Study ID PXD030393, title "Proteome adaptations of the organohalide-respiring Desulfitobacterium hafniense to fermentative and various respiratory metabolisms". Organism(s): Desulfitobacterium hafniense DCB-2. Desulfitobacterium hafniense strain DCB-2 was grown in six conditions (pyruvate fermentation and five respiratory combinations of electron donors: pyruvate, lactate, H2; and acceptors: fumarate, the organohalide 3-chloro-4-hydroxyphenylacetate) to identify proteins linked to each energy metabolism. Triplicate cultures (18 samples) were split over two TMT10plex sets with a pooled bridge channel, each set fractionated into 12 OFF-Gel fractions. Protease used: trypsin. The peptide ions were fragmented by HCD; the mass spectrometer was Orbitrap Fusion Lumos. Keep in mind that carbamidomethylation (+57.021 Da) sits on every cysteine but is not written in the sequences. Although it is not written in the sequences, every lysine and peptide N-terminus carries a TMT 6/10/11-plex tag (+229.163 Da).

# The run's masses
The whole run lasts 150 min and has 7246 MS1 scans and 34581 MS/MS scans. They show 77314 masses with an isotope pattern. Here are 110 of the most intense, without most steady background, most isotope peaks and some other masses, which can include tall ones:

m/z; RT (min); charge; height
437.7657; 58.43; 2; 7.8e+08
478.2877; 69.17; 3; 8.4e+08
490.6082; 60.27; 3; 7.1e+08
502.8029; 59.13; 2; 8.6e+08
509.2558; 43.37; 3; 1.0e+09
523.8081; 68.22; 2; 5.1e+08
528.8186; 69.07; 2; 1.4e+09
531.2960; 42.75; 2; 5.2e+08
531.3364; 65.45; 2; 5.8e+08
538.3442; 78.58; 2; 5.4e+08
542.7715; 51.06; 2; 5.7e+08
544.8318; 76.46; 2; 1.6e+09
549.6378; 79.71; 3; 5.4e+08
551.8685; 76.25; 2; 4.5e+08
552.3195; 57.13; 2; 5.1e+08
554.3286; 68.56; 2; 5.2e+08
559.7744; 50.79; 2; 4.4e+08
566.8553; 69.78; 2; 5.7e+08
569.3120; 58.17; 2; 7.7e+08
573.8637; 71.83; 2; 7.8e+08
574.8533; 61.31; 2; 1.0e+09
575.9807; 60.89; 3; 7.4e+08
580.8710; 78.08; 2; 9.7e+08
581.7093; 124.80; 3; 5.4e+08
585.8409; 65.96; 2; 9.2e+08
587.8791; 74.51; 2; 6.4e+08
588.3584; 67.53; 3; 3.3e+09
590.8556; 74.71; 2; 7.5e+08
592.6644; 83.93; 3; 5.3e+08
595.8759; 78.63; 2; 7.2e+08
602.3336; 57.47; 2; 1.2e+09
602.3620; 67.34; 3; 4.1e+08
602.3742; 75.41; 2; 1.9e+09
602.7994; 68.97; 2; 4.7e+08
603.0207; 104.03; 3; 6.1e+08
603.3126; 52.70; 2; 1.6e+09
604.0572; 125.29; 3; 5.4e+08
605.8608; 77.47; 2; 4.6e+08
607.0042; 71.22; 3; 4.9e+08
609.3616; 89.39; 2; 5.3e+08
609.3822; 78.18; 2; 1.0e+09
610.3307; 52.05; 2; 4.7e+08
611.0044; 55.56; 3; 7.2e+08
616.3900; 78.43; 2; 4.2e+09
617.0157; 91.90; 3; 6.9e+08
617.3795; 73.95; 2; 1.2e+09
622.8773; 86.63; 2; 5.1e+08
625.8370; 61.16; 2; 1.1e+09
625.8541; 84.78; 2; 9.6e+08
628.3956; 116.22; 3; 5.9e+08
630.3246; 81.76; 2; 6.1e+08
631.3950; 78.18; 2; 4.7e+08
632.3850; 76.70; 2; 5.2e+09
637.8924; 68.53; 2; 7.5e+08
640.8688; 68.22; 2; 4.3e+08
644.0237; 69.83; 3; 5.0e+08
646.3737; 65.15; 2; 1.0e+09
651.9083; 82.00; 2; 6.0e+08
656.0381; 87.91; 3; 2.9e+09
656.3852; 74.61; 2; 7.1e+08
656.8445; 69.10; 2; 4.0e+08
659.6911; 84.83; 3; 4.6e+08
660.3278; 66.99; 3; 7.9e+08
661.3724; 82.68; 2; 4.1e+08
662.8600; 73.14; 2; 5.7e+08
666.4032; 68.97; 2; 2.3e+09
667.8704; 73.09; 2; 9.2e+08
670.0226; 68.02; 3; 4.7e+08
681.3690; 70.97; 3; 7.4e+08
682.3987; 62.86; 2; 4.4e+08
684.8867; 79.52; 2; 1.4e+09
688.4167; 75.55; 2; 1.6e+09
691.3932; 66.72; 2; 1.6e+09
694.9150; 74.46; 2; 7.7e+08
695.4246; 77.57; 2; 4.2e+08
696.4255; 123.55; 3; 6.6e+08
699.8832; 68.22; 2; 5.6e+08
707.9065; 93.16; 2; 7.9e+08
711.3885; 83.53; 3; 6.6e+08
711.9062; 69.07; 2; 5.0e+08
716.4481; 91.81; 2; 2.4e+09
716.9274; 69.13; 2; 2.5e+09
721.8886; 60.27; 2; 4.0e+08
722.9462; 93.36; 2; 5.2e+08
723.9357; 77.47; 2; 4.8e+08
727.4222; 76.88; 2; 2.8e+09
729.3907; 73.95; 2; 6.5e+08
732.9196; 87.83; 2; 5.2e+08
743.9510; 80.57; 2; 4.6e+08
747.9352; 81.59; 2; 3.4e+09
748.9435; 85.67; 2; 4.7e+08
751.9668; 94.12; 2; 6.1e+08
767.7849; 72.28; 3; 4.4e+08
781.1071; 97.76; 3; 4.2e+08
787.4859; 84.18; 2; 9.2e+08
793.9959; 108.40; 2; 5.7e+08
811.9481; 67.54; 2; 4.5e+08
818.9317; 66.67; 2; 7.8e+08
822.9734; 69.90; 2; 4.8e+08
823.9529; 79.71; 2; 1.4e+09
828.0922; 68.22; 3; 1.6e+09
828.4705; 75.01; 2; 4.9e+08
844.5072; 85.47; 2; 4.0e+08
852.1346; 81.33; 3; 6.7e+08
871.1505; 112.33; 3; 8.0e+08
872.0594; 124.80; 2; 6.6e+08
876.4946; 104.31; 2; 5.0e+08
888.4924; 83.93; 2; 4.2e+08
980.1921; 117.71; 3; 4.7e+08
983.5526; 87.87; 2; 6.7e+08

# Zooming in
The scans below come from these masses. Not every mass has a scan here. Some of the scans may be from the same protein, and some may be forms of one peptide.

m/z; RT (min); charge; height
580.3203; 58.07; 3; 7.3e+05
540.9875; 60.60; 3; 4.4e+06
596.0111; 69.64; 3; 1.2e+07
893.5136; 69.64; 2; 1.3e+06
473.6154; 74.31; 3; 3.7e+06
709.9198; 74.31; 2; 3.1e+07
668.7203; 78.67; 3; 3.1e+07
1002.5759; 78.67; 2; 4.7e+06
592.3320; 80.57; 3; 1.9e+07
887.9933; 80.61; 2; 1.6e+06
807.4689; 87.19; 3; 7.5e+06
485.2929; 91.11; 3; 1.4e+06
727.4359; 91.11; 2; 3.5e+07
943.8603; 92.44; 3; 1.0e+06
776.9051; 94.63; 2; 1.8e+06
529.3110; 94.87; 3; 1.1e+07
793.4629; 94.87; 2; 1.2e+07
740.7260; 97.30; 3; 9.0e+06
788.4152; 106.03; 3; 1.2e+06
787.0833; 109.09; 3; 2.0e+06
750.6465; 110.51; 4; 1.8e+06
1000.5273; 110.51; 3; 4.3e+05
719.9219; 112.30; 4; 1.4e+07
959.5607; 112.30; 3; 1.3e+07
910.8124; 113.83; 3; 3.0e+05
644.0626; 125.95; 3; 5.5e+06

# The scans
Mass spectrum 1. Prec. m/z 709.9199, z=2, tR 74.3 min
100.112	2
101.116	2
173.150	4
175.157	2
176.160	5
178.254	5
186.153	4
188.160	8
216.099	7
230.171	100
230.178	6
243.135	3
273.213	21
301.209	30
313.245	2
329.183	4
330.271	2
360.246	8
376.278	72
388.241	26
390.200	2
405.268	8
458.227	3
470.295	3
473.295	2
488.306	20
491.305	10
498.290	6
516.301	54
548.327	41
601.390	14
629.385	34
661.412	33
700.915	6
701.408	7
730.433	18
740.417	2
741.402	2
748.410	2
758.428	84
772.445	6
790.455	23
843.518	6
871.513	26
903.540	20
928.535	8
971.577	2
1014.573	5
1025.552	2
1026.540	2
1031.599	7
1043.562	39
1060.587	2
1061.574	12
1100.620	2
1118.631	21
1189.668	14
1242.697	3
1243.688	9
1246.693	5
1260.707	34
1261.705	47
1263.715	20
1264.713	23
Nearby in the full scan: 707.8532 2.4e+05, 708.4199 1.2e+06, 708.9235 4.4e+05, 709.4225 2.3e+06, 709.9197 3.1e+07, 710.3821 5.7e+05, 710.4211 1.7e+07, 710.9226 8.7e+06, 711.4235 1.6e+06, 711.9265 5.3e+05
Ion assignments: 376.278 (y1), 491.305 (y2), 548.327 (y3), 661.412 (y4), 790.455 (y5), 903.540 (y6), 1031.599 (y7), 1118.631 (y8), 301.209 (b1), 388.241 (b2), 516.301 (b3), 629.385 (b4), 758.428 (b5), 871.513 (b6), 928.535 (b7), 1043.562 (b8), 473.295 (y2-H2O), 772.445 (y5-H2O), 1014.573 (y7-NH3), 1100.620 (y8-H2O), 498.290 (b3-H2O), 740.417 (b5-H2O), 741.402 (b5-NH3), 1025.552 (b8-H2O), 1026.540 (b8-NH3), 273.213 (a1), 360.246 (a2), 488.306 (a3), 601.390 (a4), 730.433 (a5), 843.518 (a6), 700.915 (parent-H2O++), 701.408 (parent-NH3++), 216.099 (int(SQ)), 243.135 (int(LE)), 329.183 (int(SQL)), 458.227 (int(SQLE)), 230.171 (cleaved tag)
Interpretation: ASQLEIGDK
Estimated confidence: very strong, 99%

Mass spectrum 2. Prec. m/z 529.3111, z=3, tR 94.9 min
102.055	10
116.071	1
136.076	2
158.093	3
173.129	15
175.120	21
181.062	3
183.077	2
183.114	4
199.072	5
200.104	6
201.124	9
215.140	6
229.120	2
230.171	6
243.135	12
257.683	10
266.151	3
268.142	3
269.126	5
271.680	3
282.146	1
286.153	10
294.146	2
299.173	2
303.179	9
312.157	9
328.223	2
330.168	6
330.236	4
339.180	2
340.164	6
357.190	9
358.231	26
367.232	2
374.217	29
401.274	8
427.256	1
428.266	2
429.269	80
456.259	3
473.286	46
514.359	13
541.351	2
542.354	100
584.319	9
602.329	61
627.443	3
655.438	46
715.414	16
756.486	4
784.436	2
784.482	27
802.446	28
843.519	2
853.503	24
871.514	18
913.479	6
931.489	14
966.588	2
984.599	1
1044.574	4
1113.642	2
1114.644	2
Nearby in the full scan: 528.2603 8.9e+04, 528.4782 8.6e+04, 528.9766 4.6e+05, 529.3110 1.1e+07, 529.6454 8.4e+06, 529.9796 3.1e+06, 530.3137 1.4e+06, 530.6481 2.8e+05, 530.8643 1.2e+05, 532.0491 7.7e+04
Ion assignments: 175.120 (y1), 303.179 (y2), 374.217 (y3), 473.286 (y4), 602.329 (y5), 715.414 (y6), 802.446 (y7), 931.489 (y8), 1044.574 (y9), 358.231 (b1), 429.269 (b2), 542.354 (b3), 655.438 (b4), 784.482 (b5), 871.514 (b6), 984.599 (b7), 1113.642 (b8), 158.093 (y1-NH3), 286.153 (y2-NH3), 357.190 (y3-NH3), 456.259 (y4-NH3), 584.319 (y5-H2O), 784.436 (y7-H2O), 913.479 (y8-H2O), 853.503 (b6-H2O), 966.588 (b7-H2O), 330.236 (a1), 401.274 (a2), 514.359 (a3), 627.443 (a4), 756.486 (a5), 843.519 (a6), 173.129 (int(SL-CO)), 183.114 (int(SL-H2O)), 200.104 (int(AQ)), 201.124 (int(SL)), 215.140 (int(LE-CO)), 229.120 (int(EV)), 243.135 (int(LE)), 299.173 (int(VAQ)), 312.157 (int(LES-H2O)), 330.168 (int(LES)), 427.256 (int(AILE)), 102.055 (immonium E), 230.171 (cleaved tag), 1114.644 (b8 M+1)
Interpretation: QAILESLEVAQR
Estimated confidence: very strong, 99%

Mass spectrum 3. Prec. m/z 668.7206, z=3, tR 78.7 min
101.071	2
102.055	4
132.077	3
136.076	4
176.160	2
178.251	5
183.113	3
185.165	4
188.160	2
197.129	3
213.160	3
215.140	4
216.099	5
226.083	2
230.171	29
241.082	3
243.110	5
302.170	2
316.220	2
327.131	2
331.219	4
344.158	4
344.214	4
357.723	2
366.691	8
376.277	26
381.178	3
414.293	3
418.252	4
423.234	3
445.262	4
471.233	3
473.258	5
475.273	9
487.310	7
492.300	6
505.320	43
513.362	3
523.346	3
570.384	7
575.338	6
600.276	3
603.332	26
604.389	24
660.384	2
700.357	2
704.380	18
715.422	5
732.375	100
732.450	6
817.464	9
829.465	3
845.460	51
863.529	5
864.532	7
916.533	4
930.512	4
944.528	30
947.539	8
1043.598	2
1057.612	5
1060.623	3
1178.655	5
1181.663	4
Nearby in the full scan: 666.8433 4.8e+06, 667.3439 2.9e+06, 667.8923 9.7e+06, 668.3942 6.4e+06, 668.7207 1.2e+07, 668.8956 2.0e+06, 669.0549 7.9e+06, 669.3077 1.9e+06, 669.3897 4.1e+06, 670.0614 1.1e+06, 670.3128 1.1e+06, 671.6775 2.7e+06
Ion assignments: 376.277 (y1), 505.320 (y2), 604.389 (y3), 732.450 (y4), 947.539 (y6), 1060.623 (y7), 331.219 (b1), 418.252 (b2), 475.273 (b3), 603.332 (b4), 732.375 (b5), 845.460 (b6), 944.528 (b7), 1057.612 (b8), 487.310 (y2-H2O), 715.422 (y4-NH3), 357.723 (y4-H2O++), 829.465 (y5-NH3), 930.512 (y6-NH3), 1043.598 (y7-NH3), 575.338 (a4), 704.380 (a5), 817.464 (a6), 916.533 (a7), 185.165 (int(IV-CO)), 197.129 (int(IT-H2O)), 213.160 (int(IV)), 215.140 (int(IT)), 216.099 (int(TN)), 243.110 (int(NQ)), 344.158 (int(TNQ)), 101.071 (immonium Q), 102.055 (immonium E), 230.171 (cleaved tag)
Interpretation: TSGQEIVITNQVEK
Estimated confidence: very strong, 99%

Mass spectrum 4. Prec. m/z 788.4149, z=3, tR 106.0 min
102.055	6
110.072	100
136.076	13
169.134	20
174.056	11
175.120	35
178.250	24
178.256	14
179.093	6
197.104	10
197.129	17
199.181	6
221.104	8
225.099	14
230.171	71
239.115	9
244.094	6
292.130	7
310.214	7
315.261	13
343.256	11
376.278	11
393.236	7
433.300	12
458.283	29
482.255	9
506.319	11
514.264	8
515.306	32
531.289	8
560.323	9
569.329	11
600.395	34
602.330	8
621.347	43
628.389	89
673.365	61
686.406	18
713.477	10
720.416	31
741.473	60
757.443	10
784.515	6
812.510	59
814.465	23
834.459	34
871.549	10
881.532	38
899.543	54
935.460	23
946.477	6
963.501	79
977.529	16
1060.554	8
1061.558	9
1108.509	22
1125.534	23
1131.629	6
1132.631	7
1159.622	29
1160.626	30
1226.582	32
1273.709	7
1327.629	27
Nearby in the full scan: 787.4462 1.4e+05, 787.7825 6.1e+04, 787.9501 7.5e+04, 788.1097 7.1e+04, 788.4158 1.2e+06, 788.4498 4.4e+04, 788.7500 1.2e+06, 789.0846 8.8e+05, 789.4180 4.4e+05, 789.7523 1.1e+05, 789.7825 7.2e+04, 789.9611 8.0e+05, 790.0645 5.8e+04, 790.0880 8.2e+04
Ion assignments: 175.120 (y1), 531.289 (y4), 602.330 (y5), 673.365 (y6), 935.460 (y8), 1125.534 (y9), 1226.582 (y10), 1327.629 (y11), 343.256 (b1), 458.283 (b2), 515.306 (b3), 628.389 (b4), 741.473 (b5), 812.510 (b6), 899.543 (b7), 569.329 (b9++), 514.264 (y4-NH3), 1108.509 (y9-NH3), 881.532 (b7-H2O), 560.323 (b9-H2O++), 315.261 (a1), 600.395 (a4), 713.477 (a5), 784.515 (a6), 871.549 (a7), 197.104 (int(SH-CO)), 221.104 (int(HT-H2O)), 225.099 (int(SH)), 239.115 (int(HT)), 292.130 (int(TW[Trp->Kynurenin])), 102.055 (immonium E), 110.072 (immonium H), 230.171 (cleaved tag)
Interpretation: IDGLIASHTTW[Trp->Kynurenin]FDAANLER
Estimated confidence: strong, 90%

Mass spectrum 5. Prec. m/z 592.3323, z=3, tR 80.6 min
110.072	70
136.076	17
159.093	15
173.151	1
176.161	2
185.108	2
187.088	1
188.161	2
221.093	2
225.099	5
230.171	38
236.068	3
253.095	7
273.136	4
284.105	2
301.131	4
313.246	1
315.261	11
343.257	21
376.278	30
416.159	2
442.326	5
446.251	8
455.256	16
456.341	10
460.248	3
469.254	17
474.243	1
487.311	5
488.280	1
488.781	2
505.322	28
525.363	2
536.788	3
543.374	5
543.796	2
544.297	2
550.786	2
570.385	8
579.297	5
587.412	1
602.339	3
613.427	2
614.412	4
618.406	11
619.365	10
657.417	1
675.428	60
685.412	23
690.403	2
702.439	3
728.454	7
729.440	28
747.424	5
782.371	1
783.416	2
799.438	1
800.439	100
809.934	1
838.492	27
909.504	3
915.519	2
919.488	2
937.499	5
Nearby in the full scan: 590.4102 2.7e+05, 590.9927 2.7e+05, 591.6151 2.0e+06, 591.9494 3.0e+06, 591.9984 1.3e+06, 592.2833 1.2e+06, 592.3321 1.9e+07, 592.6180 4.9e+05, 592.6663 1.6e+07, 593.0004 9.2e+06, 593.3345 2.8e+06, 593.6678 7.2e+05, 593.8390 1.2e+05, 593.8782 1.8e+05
Ion assignments: 376.278 (y1), 505.322 (y2), 618.406 (y3), 675.428 (y4), 838.492 (y5), 488.280 (y6++), 343.257 (b1), 456.341 (b2), 570.385 (b3), 685.412 (b4), 800.439 (b5), 937.499 (b6), 469.254 (b6++), 550.786 (b7++), 579.297 (b8++), 487.311 (y2-H2O), 657.417 (y4-H2O), 536.788 (y7-H2O++), 783.416 (b5-NH3), 919.488 (b6-H2O), 460.248 (b6-H2O++), 315.261 (a1), 909.504 (a6), 221.093 (int(YG)), 225.099 (int(DH-CO)), 253.095 (int(DH)), 273.136 (int(HY-CO)), 301.131 (int(HY)), 416.159 (int(DHY)), 110.072 (immonium H), 136.076 (immonium Y), 230.171 (cleaved tag), 488.781 (y6++ M+1)
Interpretation: ILNDDHYGLEK
Estimated confidence: very strong, 99%

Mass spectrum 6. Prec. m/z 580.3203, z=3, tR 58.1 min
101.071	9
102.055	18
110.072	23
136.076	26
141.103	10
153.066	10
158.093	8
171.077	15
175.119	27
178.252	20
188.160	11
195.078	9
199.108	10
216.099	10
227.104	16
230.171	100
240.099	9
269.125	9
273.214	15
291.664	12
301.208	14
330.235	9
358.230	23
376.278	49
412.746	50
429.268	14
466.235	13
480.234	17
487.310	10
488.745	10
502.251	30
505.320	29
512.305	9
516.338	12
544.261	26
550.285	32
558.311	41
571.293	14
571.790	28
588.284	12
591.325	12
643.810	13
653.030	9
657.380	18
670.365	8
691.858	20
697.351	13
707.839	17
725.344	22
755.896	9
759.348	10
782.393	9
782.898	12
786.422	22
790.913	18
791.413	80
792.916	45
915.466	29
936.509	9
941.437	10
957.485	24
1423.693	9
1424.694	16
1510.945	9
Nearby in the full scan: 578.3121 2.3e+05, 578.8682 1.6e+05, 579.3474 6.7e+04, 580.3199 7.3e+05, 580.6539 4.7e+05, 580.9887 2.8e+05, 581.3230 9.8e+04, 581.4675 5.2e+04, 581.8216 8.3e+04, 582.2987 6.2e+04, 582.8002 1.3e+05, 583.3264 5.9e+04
Ion assignments: 376.278 (y1), 505.320 (y2), 412.746 (y4++), 591.325 (y7++), 358.230 (b1), 429.268 (b2), 558.311 (b3), 657.380 (b4), 786.422 (b5), 915.466 (b6), 487.310 (y2-H2O), 936.509 (y5-NH3), 330.235 (a1), 101.071 (immonium Q), 102.055 (immonium E), 136.076 (immonium Y), 230.171 (cleaved tag)
Interpretation: QAEVEEYREK
Estimated confidence: very strong, 99%

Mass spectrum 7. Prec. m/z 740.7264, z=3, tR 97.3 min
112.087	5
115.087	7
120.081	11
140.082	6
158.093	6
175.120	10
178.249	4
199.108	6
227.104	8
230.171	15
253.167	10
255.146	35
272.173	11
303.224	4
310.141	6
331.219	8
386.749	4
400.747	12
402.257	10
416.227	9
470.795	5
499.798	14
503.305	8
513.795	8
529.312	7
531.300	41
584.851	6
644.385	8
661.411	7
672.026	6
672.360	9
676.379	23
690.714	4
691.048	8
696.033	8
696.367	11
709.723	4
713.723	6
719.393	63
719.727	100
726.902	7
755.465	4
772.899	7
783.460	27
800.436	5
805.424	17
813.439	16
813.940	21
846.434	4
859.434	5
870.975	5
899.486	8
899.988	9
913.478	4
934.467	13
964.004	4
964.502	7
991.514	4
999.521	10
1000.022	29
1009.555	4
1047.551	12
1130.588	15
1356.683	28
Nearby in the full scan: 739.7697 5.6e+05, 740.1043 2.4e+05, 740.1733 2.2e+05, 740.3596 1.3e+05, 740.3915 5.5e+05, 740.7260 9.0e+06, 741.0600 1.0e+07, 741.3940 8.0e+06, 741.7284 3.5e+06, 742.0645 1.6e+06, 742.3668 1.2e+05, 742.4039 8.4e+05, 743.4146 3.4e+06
Ion assignments: 175.120 (y1), 272.173 (y2), 416.227 (y4), 529.312 (y5), 676.379 (y6), 805.424 (y7), 934.467 (y8), 1047.551 (y9), 331.219 (b1), 402.257 (b2), 531.300 (b3), 644.385 (b4), 400.747 (b5++), 513.795 (b7++), 772.899 (b11++), 846.434 (b12++), 158.093 (y1-NH3), 255.146 (y2-NH3), 1130.588 (y10-CH4SO), 1356.683 (y12-CH4SO), 783.460 (b5-NH3), 1009.555 (b7-NH3), 303.224 (a1), 503.305 (a3), 719.393 (parent-CH4SO+++), 112.087 (immonium R-NH3), 120.081 (immonium F), 230.171 (cleaved tag), 719.727 (parent-CH4SO+++ M+1)
Interpretation: TAELRPEM[Oxidation]LEEFLGSPR
Estimated confidence: very strong, 99%

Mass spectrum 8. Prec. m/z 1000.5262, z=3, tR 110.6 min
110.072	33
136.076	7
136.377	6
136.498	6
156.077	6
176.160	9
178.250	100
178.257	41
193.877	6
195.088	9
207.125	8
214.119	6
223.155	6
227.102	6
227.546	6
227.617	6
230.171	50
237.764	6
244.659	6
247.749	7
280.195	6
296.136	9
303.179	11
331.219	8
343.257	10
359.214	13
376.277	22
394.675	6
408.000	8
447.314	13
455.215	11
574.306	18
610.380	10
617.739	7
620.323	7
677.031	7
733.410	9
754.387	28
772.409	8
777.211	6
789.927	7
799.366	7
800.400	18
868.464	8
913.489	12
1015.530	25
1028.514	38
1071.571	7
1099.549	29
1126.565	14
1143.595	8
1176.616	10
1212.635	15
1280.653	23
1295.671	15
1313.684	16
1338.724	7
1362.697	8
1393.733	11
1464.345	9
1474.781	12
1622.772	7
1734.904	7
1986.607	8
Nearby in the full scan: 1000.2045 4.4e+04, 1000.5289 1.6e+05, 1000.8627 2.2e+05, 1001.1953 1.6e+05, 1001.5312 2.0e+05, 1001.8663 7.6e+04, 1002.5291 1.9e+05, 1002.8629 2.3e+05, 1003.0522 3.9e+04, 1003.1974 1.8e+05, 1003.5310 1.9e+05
Ion assignments: 376.277 (y1), 447.314 (y2), 610.380 (y3), 868.464 (y5), 1015.530 (y6), 1143.595 (y7), 1280.653 (y8), 1393.733 (y9), 359.214 (b1), 574.306 (b3), 800.400 (b5), 913.489 (b6), 1028.514 (b7), 1099.549 (b8), 1212.635 (b9), 1313.684 (b10), 754.387 (b12++), 1126.565 (y7-NH3), 1295.671 (b10-H2O), 331.219 (a1), 772.409 (a5), 195.088 (int(HG)), 227.102 (int(PE)), 296.136 (int(THG)), 455.215 (int(PEID)), 110.072 (immonium H), 136.076 (immonium Y), 230.171 (cleaved tag)
Interpretation: ENTPEIDALTHGVIHQFEEYAK
Estimated confidence: very strong, 99%

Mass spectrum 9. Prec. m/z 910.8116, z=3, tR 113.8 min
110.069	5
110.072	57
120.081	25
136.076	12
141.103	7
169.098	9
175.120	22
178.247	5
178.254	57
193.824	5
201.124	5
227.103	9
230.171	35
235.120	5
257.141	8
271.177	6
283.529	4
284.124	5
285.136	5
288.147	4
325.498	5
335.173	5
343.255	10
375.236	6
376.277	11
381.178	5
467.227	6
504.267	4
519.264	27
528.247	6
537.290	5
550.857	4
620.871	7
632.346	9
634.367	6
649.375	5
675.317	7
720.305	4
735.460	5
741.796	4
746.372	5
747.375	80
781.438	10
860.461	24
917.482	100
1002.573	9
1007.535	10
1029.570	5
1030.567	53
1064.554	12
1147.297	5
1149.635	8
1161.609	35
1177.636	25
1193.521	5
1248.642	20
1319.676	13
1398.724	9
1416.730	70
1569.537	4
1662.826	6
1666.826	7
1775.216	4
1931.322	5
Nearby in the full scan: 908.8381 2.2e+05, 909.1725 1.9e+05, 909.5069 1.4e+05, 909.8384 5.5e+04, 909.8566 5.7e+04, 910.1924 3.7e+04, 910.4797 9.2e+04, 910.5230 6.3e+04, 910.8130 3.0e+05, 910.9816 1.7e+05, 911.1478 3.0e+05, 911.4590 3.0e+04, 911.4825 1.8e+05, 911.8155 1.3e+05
Ion assignments: 175.120 (y1), 634.367 (y5), 781.438 (y6), 1007.535 (y8), 504.267 (y8++), 1064.554 (y9), 1161.609 (y10), 1248.642 (y11), 1319.676 (y12), 1416.730 (y13), 519.264 (b3), 632.346 (b4), 747.375 (b5), 860.461 (b6), 917.482 (b7), 1030.567 (b8), 1177.636 (b9), 271.177 (y2-NH3), 1398.724 (y13-H2O), 1002.573 (a8), 1149.635 (a9), 141.103 (int(PA-CO)), 169.098 (int(PA)), 227.103 (int(PE)), 235.120 (int(HP)), 257.141 (int(FH-CO)), 284.124 (int(GPE)), 285.136 (int(FH)), 381.178 (int(PGPE)), 528.247 (int(PGPEF)), 675.317 (int(PGPEFF)), 110.072 (immonium H), 120.081 (immonium F), 230.171 (cleaved tag)
Interpretation: SSDIDIGIFHPASPGPEFFAQLR
Estimated confidence: very strong, 99%

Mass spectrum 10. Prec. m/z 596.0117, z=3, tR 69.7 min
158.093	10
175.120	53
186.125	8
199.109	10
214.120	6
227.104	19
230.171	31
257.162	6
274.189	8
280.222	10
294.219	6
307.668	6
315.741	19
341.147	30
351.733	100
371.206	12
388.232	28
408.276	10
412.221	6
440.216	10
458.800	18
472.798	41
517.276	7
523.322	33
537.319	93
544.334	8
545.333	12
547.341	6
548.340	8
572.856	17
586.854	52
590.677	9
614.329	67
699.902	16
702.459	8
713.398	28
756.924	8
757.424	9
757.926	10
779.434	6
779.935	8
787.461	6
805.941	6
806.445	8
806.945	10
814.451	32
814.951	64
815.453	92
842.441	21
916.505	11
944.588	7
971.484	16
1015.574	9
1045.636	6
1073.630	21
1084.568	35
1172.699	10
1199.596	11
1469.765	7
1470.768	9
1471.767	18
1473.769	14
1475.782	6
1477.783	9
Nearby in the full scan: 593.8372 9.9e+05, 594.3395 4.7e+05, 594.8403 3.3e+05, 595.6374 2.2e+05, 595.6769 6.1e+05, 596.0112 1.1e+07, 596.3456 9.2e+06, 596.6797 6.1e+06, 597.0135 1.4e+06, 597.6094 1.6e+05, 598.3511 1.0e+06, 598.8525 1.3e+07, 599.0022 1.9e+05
Ion assignments: 175.120 (y1), 274.189 (y2), 388.232 (y3), 517.276 (y4), 614.329 (y5), 307.668 (y5++), 713.398 (y6), 842.441 (y7), 971.484 (y8), 1084.568 (y9), 1199.596 (y10), 294.219 (b1++), 702.459 (b2), 351.733 (b2++), 408.276 (b3++), 944.588 (b4), 472.798 (b4++), 1073.630 (b5), 537.319 (b5++), 1172.699 (b6), 586.854 (b6++), 699.902 (b8++), 756.924 (b9++), 158.093 (y1-NH3), 257.162 (y2-NH3), 371.206 (y3-NH3), 1045.636 (a5), 186.125 (int(NV-CO)), 199.109 (int(PE-CO)), 214.120 (int(NV)), 227.104 (int(PE)), 341.147 (int(PEN)), 440.216 (int(VPEN)), 230.171 (cleaved tag), 757.424 (b9++ M+1), 757.926 (b9++ M+2)
Interpretation: KDLEEVPENVR
Estimated confidence: very strong, 99%

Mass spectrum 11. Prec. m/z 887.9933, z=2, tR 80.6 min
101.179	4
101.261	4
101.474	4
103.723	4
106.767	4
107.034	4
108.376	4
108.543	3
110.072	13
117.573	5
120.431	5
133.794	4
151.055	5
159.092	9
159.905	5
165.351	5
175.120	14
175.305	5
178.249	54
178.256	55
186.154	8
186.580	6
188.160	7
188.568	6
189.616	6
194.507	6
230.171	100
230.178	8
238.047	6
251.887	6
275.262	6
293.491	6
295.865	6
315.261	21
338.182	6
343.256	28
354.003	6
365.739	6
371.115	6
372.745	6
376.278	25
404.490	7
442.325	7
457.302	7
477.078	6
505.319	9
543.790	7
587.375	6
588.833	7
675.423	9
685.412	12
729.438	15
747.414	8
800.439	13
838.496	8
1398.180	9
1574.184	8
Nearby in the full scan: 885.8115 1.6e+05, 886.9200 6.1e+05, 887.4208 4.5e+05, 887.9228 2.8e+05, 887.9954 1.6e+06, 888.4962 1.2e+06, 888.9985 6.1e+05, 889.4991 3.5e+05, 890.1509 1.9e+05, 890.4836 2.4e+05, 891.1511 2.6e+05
The same neutral mass as scan 5, in a different charge state and at about the same time. Recurring here: scan 5's b1, b4, b5, y1, y2, y4 and y5.
Ion assignments: 376.278 (y1), 505.319 (y2), 675.423 (y4), 838.496 (y5), 343.256 (b1), 685.412 (b4), 800.439 (b5), 315.261 (a1), 110.072 (immonium H), 230.171 (cleaved tag)
Interpretation: ILNDDHYGLEK
Estimated confidence: very strong, 99%

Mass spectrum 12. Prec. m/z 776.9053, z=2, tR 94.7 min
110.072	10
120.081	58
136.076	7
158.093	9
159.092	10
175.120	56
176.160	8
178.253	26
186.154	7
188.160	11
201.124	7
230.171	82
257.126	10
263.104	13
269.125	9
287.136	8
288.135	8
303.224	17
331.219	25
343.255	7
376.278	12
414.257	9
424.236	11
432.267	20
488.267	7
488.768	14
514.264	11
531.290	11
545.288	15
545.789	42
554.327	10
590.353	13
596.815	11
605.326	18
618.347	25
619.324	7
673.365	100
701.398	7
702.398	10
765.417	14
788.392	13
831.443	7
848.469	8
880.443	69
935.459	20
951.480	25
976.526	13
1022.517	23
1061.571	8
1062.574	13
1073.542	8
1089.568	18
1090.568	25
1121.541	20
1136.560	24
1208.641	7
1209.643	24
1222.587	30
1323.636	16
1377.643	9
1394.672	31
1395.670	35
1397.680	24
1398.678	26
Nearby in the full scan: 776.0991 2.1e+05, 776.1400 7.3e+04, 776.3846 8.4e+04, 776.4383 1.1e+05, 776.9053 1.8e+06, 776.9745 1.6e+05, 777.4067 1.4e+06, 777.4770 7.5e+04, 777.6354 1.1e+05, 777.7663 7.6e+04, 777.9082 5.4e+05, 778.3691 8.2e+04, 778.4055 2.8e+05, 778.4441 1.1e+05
Against scan 4, the neutral mass is about 810.43 Da lighter. Shared peaks include scan 4's y1, y4, y6 and y8.
Ion assignments: 175.120 (y1), 531.290 (y4), 673.365 (y6), 788.392 (y7), 935.459 (y8), 1121.541 (y9), 1222.587 (y10), 331.219 (b1), 432.267 (b2), 618.347 (b3), 765.417 (b4), 880.443 (b5), 951.480 (b6), 1022.517 (b7), 1136.560 (b8), 158.093 (y1-NH3), 287.136 (y2-NH3), 514.264 (y4-NH3), 414.257 (b2-H2O), 303.224 (a1), 590.353 (a3), 257.126 (int(AAN)), 263.104 (int(FD)), 288.135 (int(TW)), 120.081 (immonium F), 159.092 (immonium W), 230.171 (cleaved tag)
Interpretation: TTWFDAANLER
Estimated confidence: very strong, 99%

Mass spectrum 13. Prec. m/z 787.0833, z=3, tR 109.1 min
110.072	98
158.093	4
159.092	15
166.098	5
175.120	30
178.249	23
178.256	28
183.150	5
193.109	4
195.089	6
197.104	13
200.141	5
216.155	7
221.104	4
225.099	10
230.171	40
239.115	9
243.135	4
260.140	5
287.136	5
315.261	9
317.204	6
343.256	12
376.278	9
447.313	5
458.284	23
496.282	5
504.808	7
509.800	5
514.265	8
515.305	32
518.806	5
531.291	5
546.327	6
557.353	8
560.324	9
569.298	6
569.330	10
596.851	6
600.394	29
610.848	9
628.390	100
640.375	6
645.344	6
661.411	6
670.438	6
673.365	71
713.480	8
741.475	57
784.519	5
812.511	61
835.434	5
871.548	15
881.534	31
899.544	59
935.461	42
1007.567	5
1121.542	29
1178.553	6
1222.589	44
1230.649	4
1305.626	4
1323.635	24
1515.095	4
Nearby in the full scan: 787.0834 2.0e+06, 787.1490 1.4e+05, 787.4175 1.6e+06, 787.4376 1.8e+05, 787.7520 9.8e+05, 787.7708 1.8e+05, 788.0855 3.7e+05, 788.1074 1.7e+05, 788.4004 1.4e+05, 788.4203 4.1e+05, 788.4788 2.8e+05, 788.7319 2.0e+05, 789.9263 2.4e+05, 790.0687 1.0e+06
Against scan 4, this peptide measures about 3.99 Da lighter. Recurring here: scan 4's b5, b6, b7, b9++, y1, y4, y6 and y8. Shifted by that mass: that scan's y9 to 1121.542, y10 to 1222.589, y11 to 1323.635.
Ion assignments: 175.120 (y1), 531.291 (y4), 673.365 (y6), 935.461 (y8), 1121.542 (y9), 1222.589 (y10), 1323.635 (y11), 343.256 (b1), 458.284 (b2), 515.305 (b3), 628.390 (b4), 741.475 (b5), 812.511 (b6), 899.544 (b7), 518.806 (b8++), 569.330 (b9++), 158.093 (y1-NH3), 287.136 (y2-NH3), 514.265 (y4-NH3), 1305.626 (y11-H2O), 881.534 (b7-H2O), 509.800 (b8-H2O++), 560.324 (b9-H2O++), 610.848 (b10-H2O++), 315.261 (a1), 600.394 (a4), 713.480 (a5), 784.519 (a6), 871.548 (a7), 197.104 (int(SH-CO)), 221.104 (int(HT-H2O)), 225.099 (int(SH)), 239.115 (int(HT)), 243.135 (int(LE)), 110.072 (immonium H), 159.092 (immonium W), 230.171 (cleaved tag)
Interpretation: IDGLIASHTTWFDAANLER
Estimated confidence: very strong, 99%

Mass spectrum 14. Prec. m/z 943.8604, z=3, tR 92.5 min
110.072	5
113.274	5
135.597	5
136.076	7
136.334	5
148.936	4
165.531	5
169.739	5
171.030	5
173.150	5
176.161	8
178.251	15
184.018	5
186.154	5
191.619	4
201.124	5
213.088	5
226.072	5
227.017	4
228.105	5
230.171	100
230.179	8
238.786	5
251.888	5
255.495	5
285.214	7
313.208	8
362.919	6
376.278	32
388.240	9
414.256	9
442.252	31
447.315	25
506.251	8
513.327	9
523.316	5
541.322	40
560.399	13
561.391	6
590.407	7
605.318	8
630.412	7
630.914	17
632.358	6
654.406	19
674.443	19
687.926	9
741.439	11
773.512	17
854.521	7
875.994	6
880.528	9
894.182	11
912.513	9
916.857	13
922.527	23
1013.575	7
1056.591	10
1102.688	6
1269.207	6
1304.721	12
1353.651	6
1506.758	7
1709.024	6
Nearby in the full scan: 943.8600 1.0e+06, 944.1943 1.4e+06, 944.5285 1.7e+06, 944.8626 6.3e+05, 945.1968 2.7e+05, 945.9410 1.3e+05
Ion assignments: 376.278 (y1), 447.315 (y2), 560.399 (y3), 674.443 (y4), 773.512 (y5), 630.412 (y7++), 687.926 (y8++), 1056.591 (y15++), 506.251 (b2), 605.318 (b3), 875.994 (y11-NH3++), 442.252 (b2-CH4SO), 541.322 (b3-CH4SO), 654.406 (b4-CH4SO), 741.439 (b5-CH4SO), 854.521 (b6-CH4SO), 1506.758 (b12-CH4SO), 922.527 (parent-CH4SO+++), 136.076 (immonium Y), 230.171 (cleaved tag)
Interpretation: M[Oxidation]EVISLSGYTEDEKVNIAK
Estimated confidence: very strong, 99%

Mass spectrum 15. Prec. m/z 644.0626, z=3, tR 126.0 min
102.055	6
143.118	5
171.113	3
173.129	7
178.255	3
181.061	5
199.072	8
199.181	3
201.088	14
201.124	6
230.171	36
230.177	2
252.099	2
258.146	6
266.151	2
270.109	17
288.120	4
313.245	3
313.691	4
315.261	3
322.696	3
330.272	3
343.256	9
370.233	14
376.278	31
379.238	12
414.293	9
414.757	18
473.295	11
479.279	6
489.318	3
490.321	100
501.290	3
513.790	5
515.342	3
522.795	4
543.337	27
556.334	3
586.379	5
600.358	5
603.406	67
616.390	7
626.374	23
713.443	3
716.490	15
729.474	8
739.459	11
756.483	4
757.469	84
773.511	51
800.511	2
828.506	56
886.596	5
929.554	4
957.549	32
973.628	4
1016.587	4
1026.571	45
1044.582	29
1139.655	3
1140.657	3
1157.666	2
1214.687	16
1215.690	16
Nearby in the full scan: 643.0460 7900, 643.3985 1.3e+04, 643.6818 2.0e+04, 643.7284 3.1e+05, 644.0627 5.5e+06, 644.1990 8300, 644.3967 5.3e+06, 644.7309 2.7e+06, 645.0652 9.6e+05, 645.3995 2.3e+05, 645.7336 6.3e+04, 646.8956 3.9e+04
Ion assignments: 376.278 (y1), 490.321 (y2), 603.406 (y3), 716.490 (y4), 773.511 (y5), 886.596 (y6), 973.628 (y7), 343.256 (b1), 414.293 (b2), 543.337 (b3), 757.469 (b5), 828.506 (b6), 957.549 (b7), 1044.582 (b8), 1157.666 (b9), 1214.687 (b10), 473.295 (y2-NH3), 586.379 (y3-NH3), 756.483 (y5-NH3), 626.374 (b4-H2O), 739.459 (b5-H2O), 1026.571 (b8-H2O), 1139.655 (b9-H2O), 315.261 (a1), 515.342 (a3), 729.474 (a5), 800.511 (a6), 929.554 (a7), 1016.587 (a8), 143.118 (int(LG-CO)), 171.113 (int(LG)), 173.129 (int(SL-CO)), 201.088 (int(AE)), 201.124 (int(SL)), 258.146 (int(SLG)), 270.109 (int(AES-H2O)), 288.120 (int(AES)), 102.055 (immonium E), 230.171 (cleaved tag), 1140.657 (b9-H2O M+1), 1215.690 (b10 M+1)
Interpretation: LAETLAESLGLLNK
Estimated confidence: very strong, 99%

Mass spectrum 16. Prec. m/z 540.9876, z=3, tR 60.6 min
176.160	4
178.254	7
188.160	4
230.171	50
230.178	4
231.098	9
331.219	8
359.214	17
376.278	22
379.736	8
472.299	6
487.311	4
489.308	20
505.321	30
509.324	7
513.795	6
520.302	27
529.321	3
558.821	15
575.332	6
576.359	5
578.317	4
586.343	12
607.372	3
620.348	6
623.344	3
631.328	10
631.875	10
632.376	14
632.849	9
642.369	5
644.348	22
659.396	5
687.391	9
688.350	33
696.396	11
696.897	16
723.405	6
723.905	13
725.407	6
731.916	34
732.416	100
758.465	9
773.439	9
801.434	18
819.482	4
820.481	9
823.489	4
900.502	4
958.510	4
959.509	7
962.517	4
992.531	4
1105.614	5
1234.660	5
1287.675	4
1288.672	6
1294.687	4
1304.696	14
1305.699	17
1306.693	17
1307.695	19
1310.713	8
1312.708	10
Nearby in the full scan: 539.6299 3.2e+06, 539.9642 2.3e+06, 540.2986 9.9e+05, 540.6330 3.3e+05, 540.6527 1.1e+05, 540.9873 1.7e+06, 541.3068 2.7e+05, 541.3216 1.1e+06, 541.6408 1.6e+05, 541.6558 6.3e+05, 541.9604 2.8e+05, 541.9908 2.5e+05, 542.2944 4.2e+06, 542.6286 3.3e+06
Ion assignments: 376.278 (y1), 505.321 (y2), 620.348 (y3), 489.308 (y4++), 575.332 (y6++), 631.875 (y7++), 359.214 (b1), 472.299 (b2), 529.321 (b3), 644.348 (b4), 558.821 (b6++), 623.344 (b7++), 487.311 (y2-H2O), 331.219 (a1), 230.171 (cleaved tag), 632.376 (y7++ M+1)
Interpretation: ELGDKDEK
Estimated confidence: very strong, 99%

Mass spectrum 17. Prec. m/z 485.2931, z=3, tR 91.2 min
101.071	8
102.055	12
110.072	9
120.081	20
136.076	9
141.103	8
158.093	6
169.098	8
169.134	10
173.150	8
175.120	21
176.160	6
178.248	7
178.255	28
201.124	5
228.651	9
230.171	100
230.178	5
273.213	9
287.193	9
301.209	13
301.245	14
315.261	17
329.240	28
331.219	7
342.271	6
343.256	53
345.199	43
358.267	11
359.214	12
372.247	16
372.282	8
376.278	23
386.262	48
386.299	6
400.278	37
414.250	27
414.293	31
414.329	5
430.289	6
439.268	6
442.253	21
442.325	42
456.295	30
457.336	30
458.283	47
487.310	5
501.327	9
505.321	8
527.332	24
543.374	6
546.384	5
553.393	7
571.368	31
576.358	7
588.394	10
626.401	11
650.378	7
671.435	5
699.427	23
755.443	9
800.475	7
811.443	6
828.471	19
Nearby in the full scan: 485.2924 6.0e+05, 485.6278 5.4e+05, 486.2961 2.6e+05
Ion assignments: 175.120 (y1), 456.295 (y4), 228.651 (y4++), 527.332 (y5), 626.401 (y6), 755.443 (y7), 442.253 (y8++), 329.240 (b1), 458.283 (b2), 571.368 (b3), 699.427 (b4), 828.471 (b5), 158.093 (y1-NH3), 439.268 (y4-NH3), 811.443 (b5-NH3), 301.245 (a1), 430.289 (a2), 543.374 (a3), 671.435 (a4), 800.475 (a5), 101.071 (immonium Q), 102.055 (immonium E), 230.171 (cleaved tag)
Interpretation: VELQEVAPALR
Estimated confidence: very strong, 99%

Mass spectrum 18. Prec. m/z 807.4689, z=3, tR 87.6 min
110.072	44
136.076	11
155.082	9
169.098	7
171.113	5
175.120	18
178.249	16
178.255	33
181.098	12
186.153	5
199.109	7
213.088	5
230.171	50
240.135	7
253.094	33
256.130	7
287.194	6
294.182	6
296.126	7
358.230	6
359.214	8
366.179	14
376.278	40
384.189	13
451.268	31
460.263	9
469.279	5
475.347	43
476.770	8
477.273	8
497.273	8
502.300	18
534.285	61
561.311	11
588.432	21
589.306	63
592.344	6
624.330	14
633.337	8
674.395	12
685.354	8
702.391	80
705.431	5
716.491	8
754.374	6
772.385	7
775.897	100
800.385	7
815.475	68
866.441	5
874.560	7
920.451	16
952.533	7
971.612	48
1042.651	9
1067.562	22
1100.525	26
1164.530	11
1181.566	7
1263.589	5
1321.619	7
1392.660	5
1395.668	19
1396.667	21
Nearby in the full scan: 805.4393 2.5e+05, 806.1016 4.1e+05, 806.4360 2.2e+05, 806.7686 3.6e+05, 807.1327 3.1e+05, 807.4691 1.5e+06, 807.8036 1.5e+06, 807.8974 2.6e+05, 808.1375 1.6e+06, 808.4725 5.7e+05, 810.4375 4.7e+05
Ion assignments: 376.278 (y1), 475.347 (y2), 588.432 (y3), 716.491 (y4), 874.560 (y6), 971.612 (y7), 1042.651 (y8), 359.214 (b1), 460.263 (b2), 589.306 (b3), 702.391 (b4), 815.475 (b5), 952.533 (b6), 476.770 (b6++), 1067.562 (b7), 534.285 (b7++), 633.337 (b9++), 624.330 (b9-H2O++), 561.311 (a3), 674.395 (a4), 155.082 (int(PG)), 169.098 (int(AP)), 171.113 (int(PT-CO)), 181.098 (int(PT-H2O)), 199.109 (int(PT)), 213.088 (int(DP)), 253.094 (int(HD)), 256.130 (int(PGT)), 366.179 (int(IHD)), 384.189 (int(PGTQ)), 497.273 (int(PGTQI)), 110.072 (immonium H), 230.171 (cleaved tag), 477.273 (b6++ M+1)
Interpretation: ETEIIHDPTLAPGTQIVK
Estimated confidence: very strong, 99%

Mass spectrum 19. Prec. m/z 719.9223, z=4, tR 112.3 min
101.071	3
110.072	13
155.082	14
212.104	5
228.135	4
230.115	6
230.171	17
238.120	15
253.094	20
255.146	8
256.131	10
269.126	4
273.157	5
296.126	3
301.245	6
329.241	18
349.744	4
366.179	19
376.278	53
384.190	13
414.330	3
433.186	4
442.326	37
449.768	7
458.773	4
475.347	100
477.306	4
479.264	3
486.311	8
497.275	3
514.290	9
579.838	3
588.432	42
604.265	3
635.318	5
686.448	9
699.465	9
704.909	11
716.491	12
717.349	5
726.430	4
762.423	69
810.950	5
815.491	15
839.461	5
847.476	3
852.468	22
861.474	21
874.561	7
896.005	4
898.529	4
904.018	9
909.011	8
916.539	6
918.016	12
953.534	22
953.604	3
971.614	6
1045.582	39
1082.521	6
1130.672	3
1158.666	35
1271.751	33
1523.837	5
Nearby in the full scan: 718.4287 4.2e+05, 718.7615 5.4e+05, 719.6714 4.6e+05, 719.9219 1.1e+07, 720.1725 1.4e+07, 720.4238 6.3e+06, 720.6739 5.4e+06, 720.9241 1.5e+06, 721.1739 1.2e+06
Compared with scan 18, the neutral mass is about 456.28 Da heavier. Shared peaks include that scan's y1, y2, y3, y4, y6 and y7. Shifted by that mass: scan 18's b1 to 815.491 (b5 here), b2 to 916.539 (b6 here), b3 to 1045.582 (b7 here), b4 to 1158.666 (b8 here), b5 to 1271.751 (b9 here).
Ion assignments: 376.278 (y1), 475.347 (y2), 588.432 (y3), 716.491 (y4), 874.561 (y6), 971.614 (y7), 486.311 (y7++), 329.241 (b1), 442.326 (b2), 686.448 (b4), 815.491 (b5), 916.539 (b6), 1045.582 (b7), 1158.666 (b8), 1271.751 (b9), 704.909 (b10++), 1523.837 (b11), 762.423 (b11++), 810.950 (b12++), 861.474 (b13++), 918.016 (b14++), 953.534 (b15++), 699.465 (y4-NH3), 953.604 (y7-H2O), 477.306 (y7-H2O++), 898.529 (b6-H2O), 852.468 (b13-H2O++), 909.011 (b14-H2O++), 301.245 (a1), 414.330 (a2), 1130.672 (a8), 155.082 (int(PG)), 212.104 (int(TQ-H2O)), 230.115 (int(TQ)), 238.120 (int(PGT-H2O)), 253.094 (int(HD)), 256.131 (int(PGT)), 366.179 (int(IHD)), 384.190 (int(PGTQ)), 479.264 (int(IIHD)), 497.275 (int(PGTQI)), 604.265 (int(PFETE)), 717.349 (int(PFETEI)), 101.071 (immonium Q), 110.072 (immonium H), 230.171 (cleaved tag)
Interpretation: VIPFETEIIHDPTLAPGTQIVK
Estimated confidence: very strong, 99%

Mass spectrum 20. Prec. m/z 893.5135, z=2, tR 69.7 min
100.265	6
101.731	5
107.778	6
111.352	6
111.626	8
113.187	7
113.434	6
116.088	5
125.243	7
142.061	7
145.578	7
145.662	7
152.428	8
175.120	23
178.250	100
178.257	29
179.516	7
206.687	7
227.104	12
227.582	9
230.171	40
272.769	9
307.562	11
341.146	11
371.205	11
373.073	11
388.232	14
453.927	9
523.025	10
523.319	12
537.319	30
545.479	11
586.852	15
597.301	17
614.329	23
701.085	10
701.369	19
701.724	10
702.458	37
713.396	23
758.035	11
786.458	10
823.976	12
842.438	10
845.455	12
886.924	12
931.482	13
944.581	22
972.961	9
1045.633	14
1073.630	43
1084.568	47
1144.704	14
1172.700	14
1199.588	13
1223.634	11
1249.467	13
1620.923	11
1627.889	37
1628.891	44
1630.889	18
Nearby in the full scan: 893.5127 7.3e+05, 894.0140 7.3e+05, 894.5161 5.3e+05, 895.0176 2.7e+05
Same neutral mass as scan 10, in a different charge state and at about the same time. Recurring here: scan 10's b6++, y1, y3, y5, y6, y7, y9 and y10.
Ion assignments: 175.120 (y1), 388.232 (y3), 614.329 (y5), 713.396 (y6), 842.438 (y7), 1084.568 (y9), 1199.588 (y10), 702.458 (b2), 944.581 (b4), 1073.630 (b5), 537.319 (b5++), 1172.700 (b6), 586.852 (b6++), 371.205 (y3-NH3), 597.301 (y5-NH3), 1045.633 (a5), 1144.704 (a6), 341.146 (int(PEN)), 230.171 (cleaved tag)
Interpretation: KDLEEVPENVR
Estimated confidence: very strong, 99%

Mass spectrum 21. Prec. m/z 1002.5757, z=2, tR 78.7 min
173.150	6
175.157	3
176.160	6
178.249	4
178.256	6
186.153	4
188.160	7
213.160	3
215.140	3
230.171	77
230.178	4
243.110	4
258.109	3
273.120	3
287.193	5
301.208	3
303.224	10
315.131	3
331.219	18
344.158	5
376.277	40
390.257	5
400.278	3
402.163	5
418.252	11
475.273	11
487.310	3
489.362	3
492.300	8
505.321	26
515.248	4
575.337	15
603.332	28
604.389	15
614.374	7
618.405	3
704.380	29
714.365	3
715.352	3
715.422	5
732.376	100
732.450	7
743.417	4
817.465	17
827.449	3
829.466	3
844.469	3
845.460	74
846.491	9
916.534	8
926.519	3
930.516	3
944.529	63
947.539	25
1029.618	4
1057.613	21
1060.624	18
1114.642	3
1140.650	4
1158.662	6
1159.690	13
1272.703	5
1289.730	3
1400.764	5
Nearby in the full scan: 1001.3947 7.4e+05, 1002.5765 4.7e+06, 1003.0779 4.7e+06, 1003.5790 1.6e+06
Same neutral mass as scan 3, in a different charge state and at about the same time. Recurring here: that scan's b7, b8, y1, y2, y3, y4, y6 and y7.
Ion assignments: 376.277 (y1), 505.321 (y2), 604.389 (y3), 732.450 (y4), 846.491 (y5), 947.539 (y6), 1060.624 (y7), 1159.690 (y8), 331.219 (b1), 418.252 (b2), 475.273 (b3), 603.332 (b4), 732.376 (b5), 845.460 (b6), 944.529 (b7), 1057.613 (b8), 1158.662 (b9), 1272.703 (b10), 1400.764 (b11), 487.310 (y2-H2O), 715.422 (y4-NH3), 829.466 (y5-NH3), 930.516 (y6-NH3), 714.365 (b5-H2O), 715.352 (b5-NH3), 827.449 (b6-H2O), 926.519 (b7-H2O), 1140.650 (b9-H2O), 303.224 (a1), 390.257 (a2), 575.337 (a4), 704.380 (a5), 817.465 (a6), 916.534 (a7), 1029.618 (a8), 213.160 (int(IV)), 215.140 (int(IT)), 243.110 (int(NQ)), 258.109 (int(QE)), 273.120 (int(SGQ)), 315.131 (int(GQE)), 344.158 (int(TNQ)), 402.163 (int(SGQE)), 230.171 (cleaved tag)
Interpretation: TSGQEIVITNQVEK
Estimated confidence: very strong, 99%

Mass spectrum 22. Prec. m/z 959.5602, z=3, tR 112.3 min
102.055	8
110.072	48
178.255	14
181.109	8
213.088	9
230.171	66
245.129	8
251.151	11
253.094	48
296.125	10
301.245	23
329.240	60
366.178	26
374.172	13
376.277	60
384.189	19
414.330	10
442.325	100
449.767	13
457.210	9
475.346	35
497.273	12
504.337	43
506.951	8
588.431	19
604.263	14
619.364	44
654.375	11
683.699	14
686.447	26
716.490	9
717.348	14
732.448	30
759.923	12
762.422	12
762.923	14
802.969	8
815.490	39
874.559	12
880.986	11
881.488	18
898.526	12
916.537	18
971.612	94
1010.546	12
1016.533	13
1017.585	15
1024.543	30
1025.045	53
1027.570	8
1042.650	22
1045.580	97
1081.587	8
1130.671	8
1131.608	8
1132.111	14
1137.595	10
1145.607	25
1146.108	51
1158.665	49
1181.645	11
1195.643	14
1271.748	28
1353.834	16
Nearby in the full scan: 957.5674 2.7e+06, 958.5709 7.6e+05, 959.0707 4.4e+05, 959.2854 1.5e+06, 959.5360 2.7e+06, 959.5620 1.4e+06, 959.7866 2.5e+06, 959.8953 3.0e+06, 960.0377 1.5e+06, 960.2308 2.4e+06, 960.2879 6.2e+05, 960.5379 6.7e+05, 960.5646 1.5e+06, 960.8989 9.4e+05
Same neutral mass as scan 19, in a different charge state and at about the same time. The peaks in common include scan 19's b9, b11++, y1, y2, y3, y4, y6 and y7.
Ion assignments: 376.277 (y1), 475.346 (y2), 588.431 (y3), 716.490 (y4), 874.559 (y6), 971.612 (y7), 1042.650 (y8), 1353.834 (y11), 329.240 (b1), 442.325 (b2), 686.447 (b4), 815.490 (b5), 916.537 (b6), 1045.580 (b7), 1158.665 (b8), 1271.748 (b9), 762.422 (b11++), 898.526 (b6-H2O), 1027.570 (b7-H2O), 301.245 (a1), 414.330 (a2), 1017.585 (a7), 1130.671 (a8), 213.088 (int(DP)), 245.129 (int(PF)), 251.151 (int(IH)), 253.094 (int(HD)), 366.178 (int(IHD)), 374.172 (int(PFE)), 384.189 (int(PGTQ)), 497.273 (int(PGTQI)), 604.263 (int(PFETE)), 717.348 (int(PFETEI)), 102.055 (immonium E), 110.072 (immonium H), 230.171 (cleaved tag), 762.923 (b11++ M+1)
Interpretation: VIPFETEIIHDPTLAPGTQIVK
Estimated confidence: very strong, 99%

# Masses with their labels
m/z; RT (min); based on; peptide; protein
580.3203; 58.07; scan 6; QAEVEEYREK; lon
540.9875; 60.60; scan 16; ELGDKDEK; lon
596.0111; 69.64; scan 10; KDLEEVPENVR; lon
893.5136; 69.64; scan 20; KDLEEVPENVR; lon
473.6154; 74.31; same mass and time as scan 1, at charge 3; ASQLEIGDK; lon
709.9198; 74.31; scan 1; ASQLEIGDK; lon
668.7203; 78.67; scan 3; TSGQEIVITNQVEK; VanW family protein (B8FVP0)
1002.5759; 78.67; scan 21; TSGQEIVITNQVEK; VanW family protein (B8FVP0)
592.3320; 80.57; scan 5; ILNDDHYGLEK; lon
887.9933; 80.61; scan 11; ILNDDHYGLEK; lon
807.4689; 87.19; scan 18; ETEIIHDPTLAPGTQIVK; VanW family protein (B8FVP0)
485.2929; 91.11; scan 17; VELQEVAPALR; VanW family protein (B8FVP0)
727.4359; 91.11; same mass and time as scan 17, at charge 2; VELQEVAPALR; VanW family protein (B8FVP0)
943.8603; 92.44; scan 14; M[Oxidation]EVISLSGYTEDEKVNIAK; lon
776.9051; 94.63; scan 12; TTWFDAANLER; VanW family protein (B8FVP0)
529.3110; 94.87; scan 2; QAILESLEVAQR; lon
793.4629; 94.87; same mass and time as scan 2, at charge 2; QAILESLEVAQR; lon
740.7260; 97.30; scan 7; TAELRPEM[Oxidation]LEEFLGSPR; lon
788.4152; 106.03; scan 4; IDGLIASHTTW[Trp->Kynurenin]FDAANLER; VanW family protein (B8FVP0)
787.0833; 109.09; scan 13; IDGLIASHTTWFDAANLER; VanW family protein (B8FVP0)
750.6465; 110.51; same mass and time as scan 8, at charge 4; ENTPEIDALTHGVIHQFEEYAK; lon
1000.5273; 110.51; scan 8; ENTPEIDALTHGVIHQFEEYAK; lon
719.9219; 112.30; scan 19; VIPFETEIIHDPTLAPGTQIVK; VanW family protein (B8FVP0)
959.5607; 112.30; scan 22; VIPFETEIIHDPTLAPGTQIVK; VanW family protein (B8FVP0)
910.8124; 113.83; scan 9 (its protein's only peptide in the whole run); SSDIDIGIFHPASPGPEFFAQLR; DNA polymerase beta domain protein region (B8FQS9) (rests on one peptide)
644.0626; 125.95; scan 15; LAETLAESLGLLNK; VanW family protein (B8FVP0)

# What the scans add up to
- Scans 1, 2, 5, 6, 7, 8, 10, 11, 14, 16 and 20: 9 peptides of Lon protease (lon, B8FVH1). These scans cover residues 119-140, 178-189, 237-254, 316-326, 483-501, 516-524, 564-580 and 739-749 of its 804 residues.
- Scans 3, 4, 12, 13, 15, 17, 18, 19, 21 and 22: 7 peptides of VanW family protein (Dhaf_4437, B8FVP0). These scans cover residues 135-148, 197-207, 216-234 and 366-401 of its 503 residues.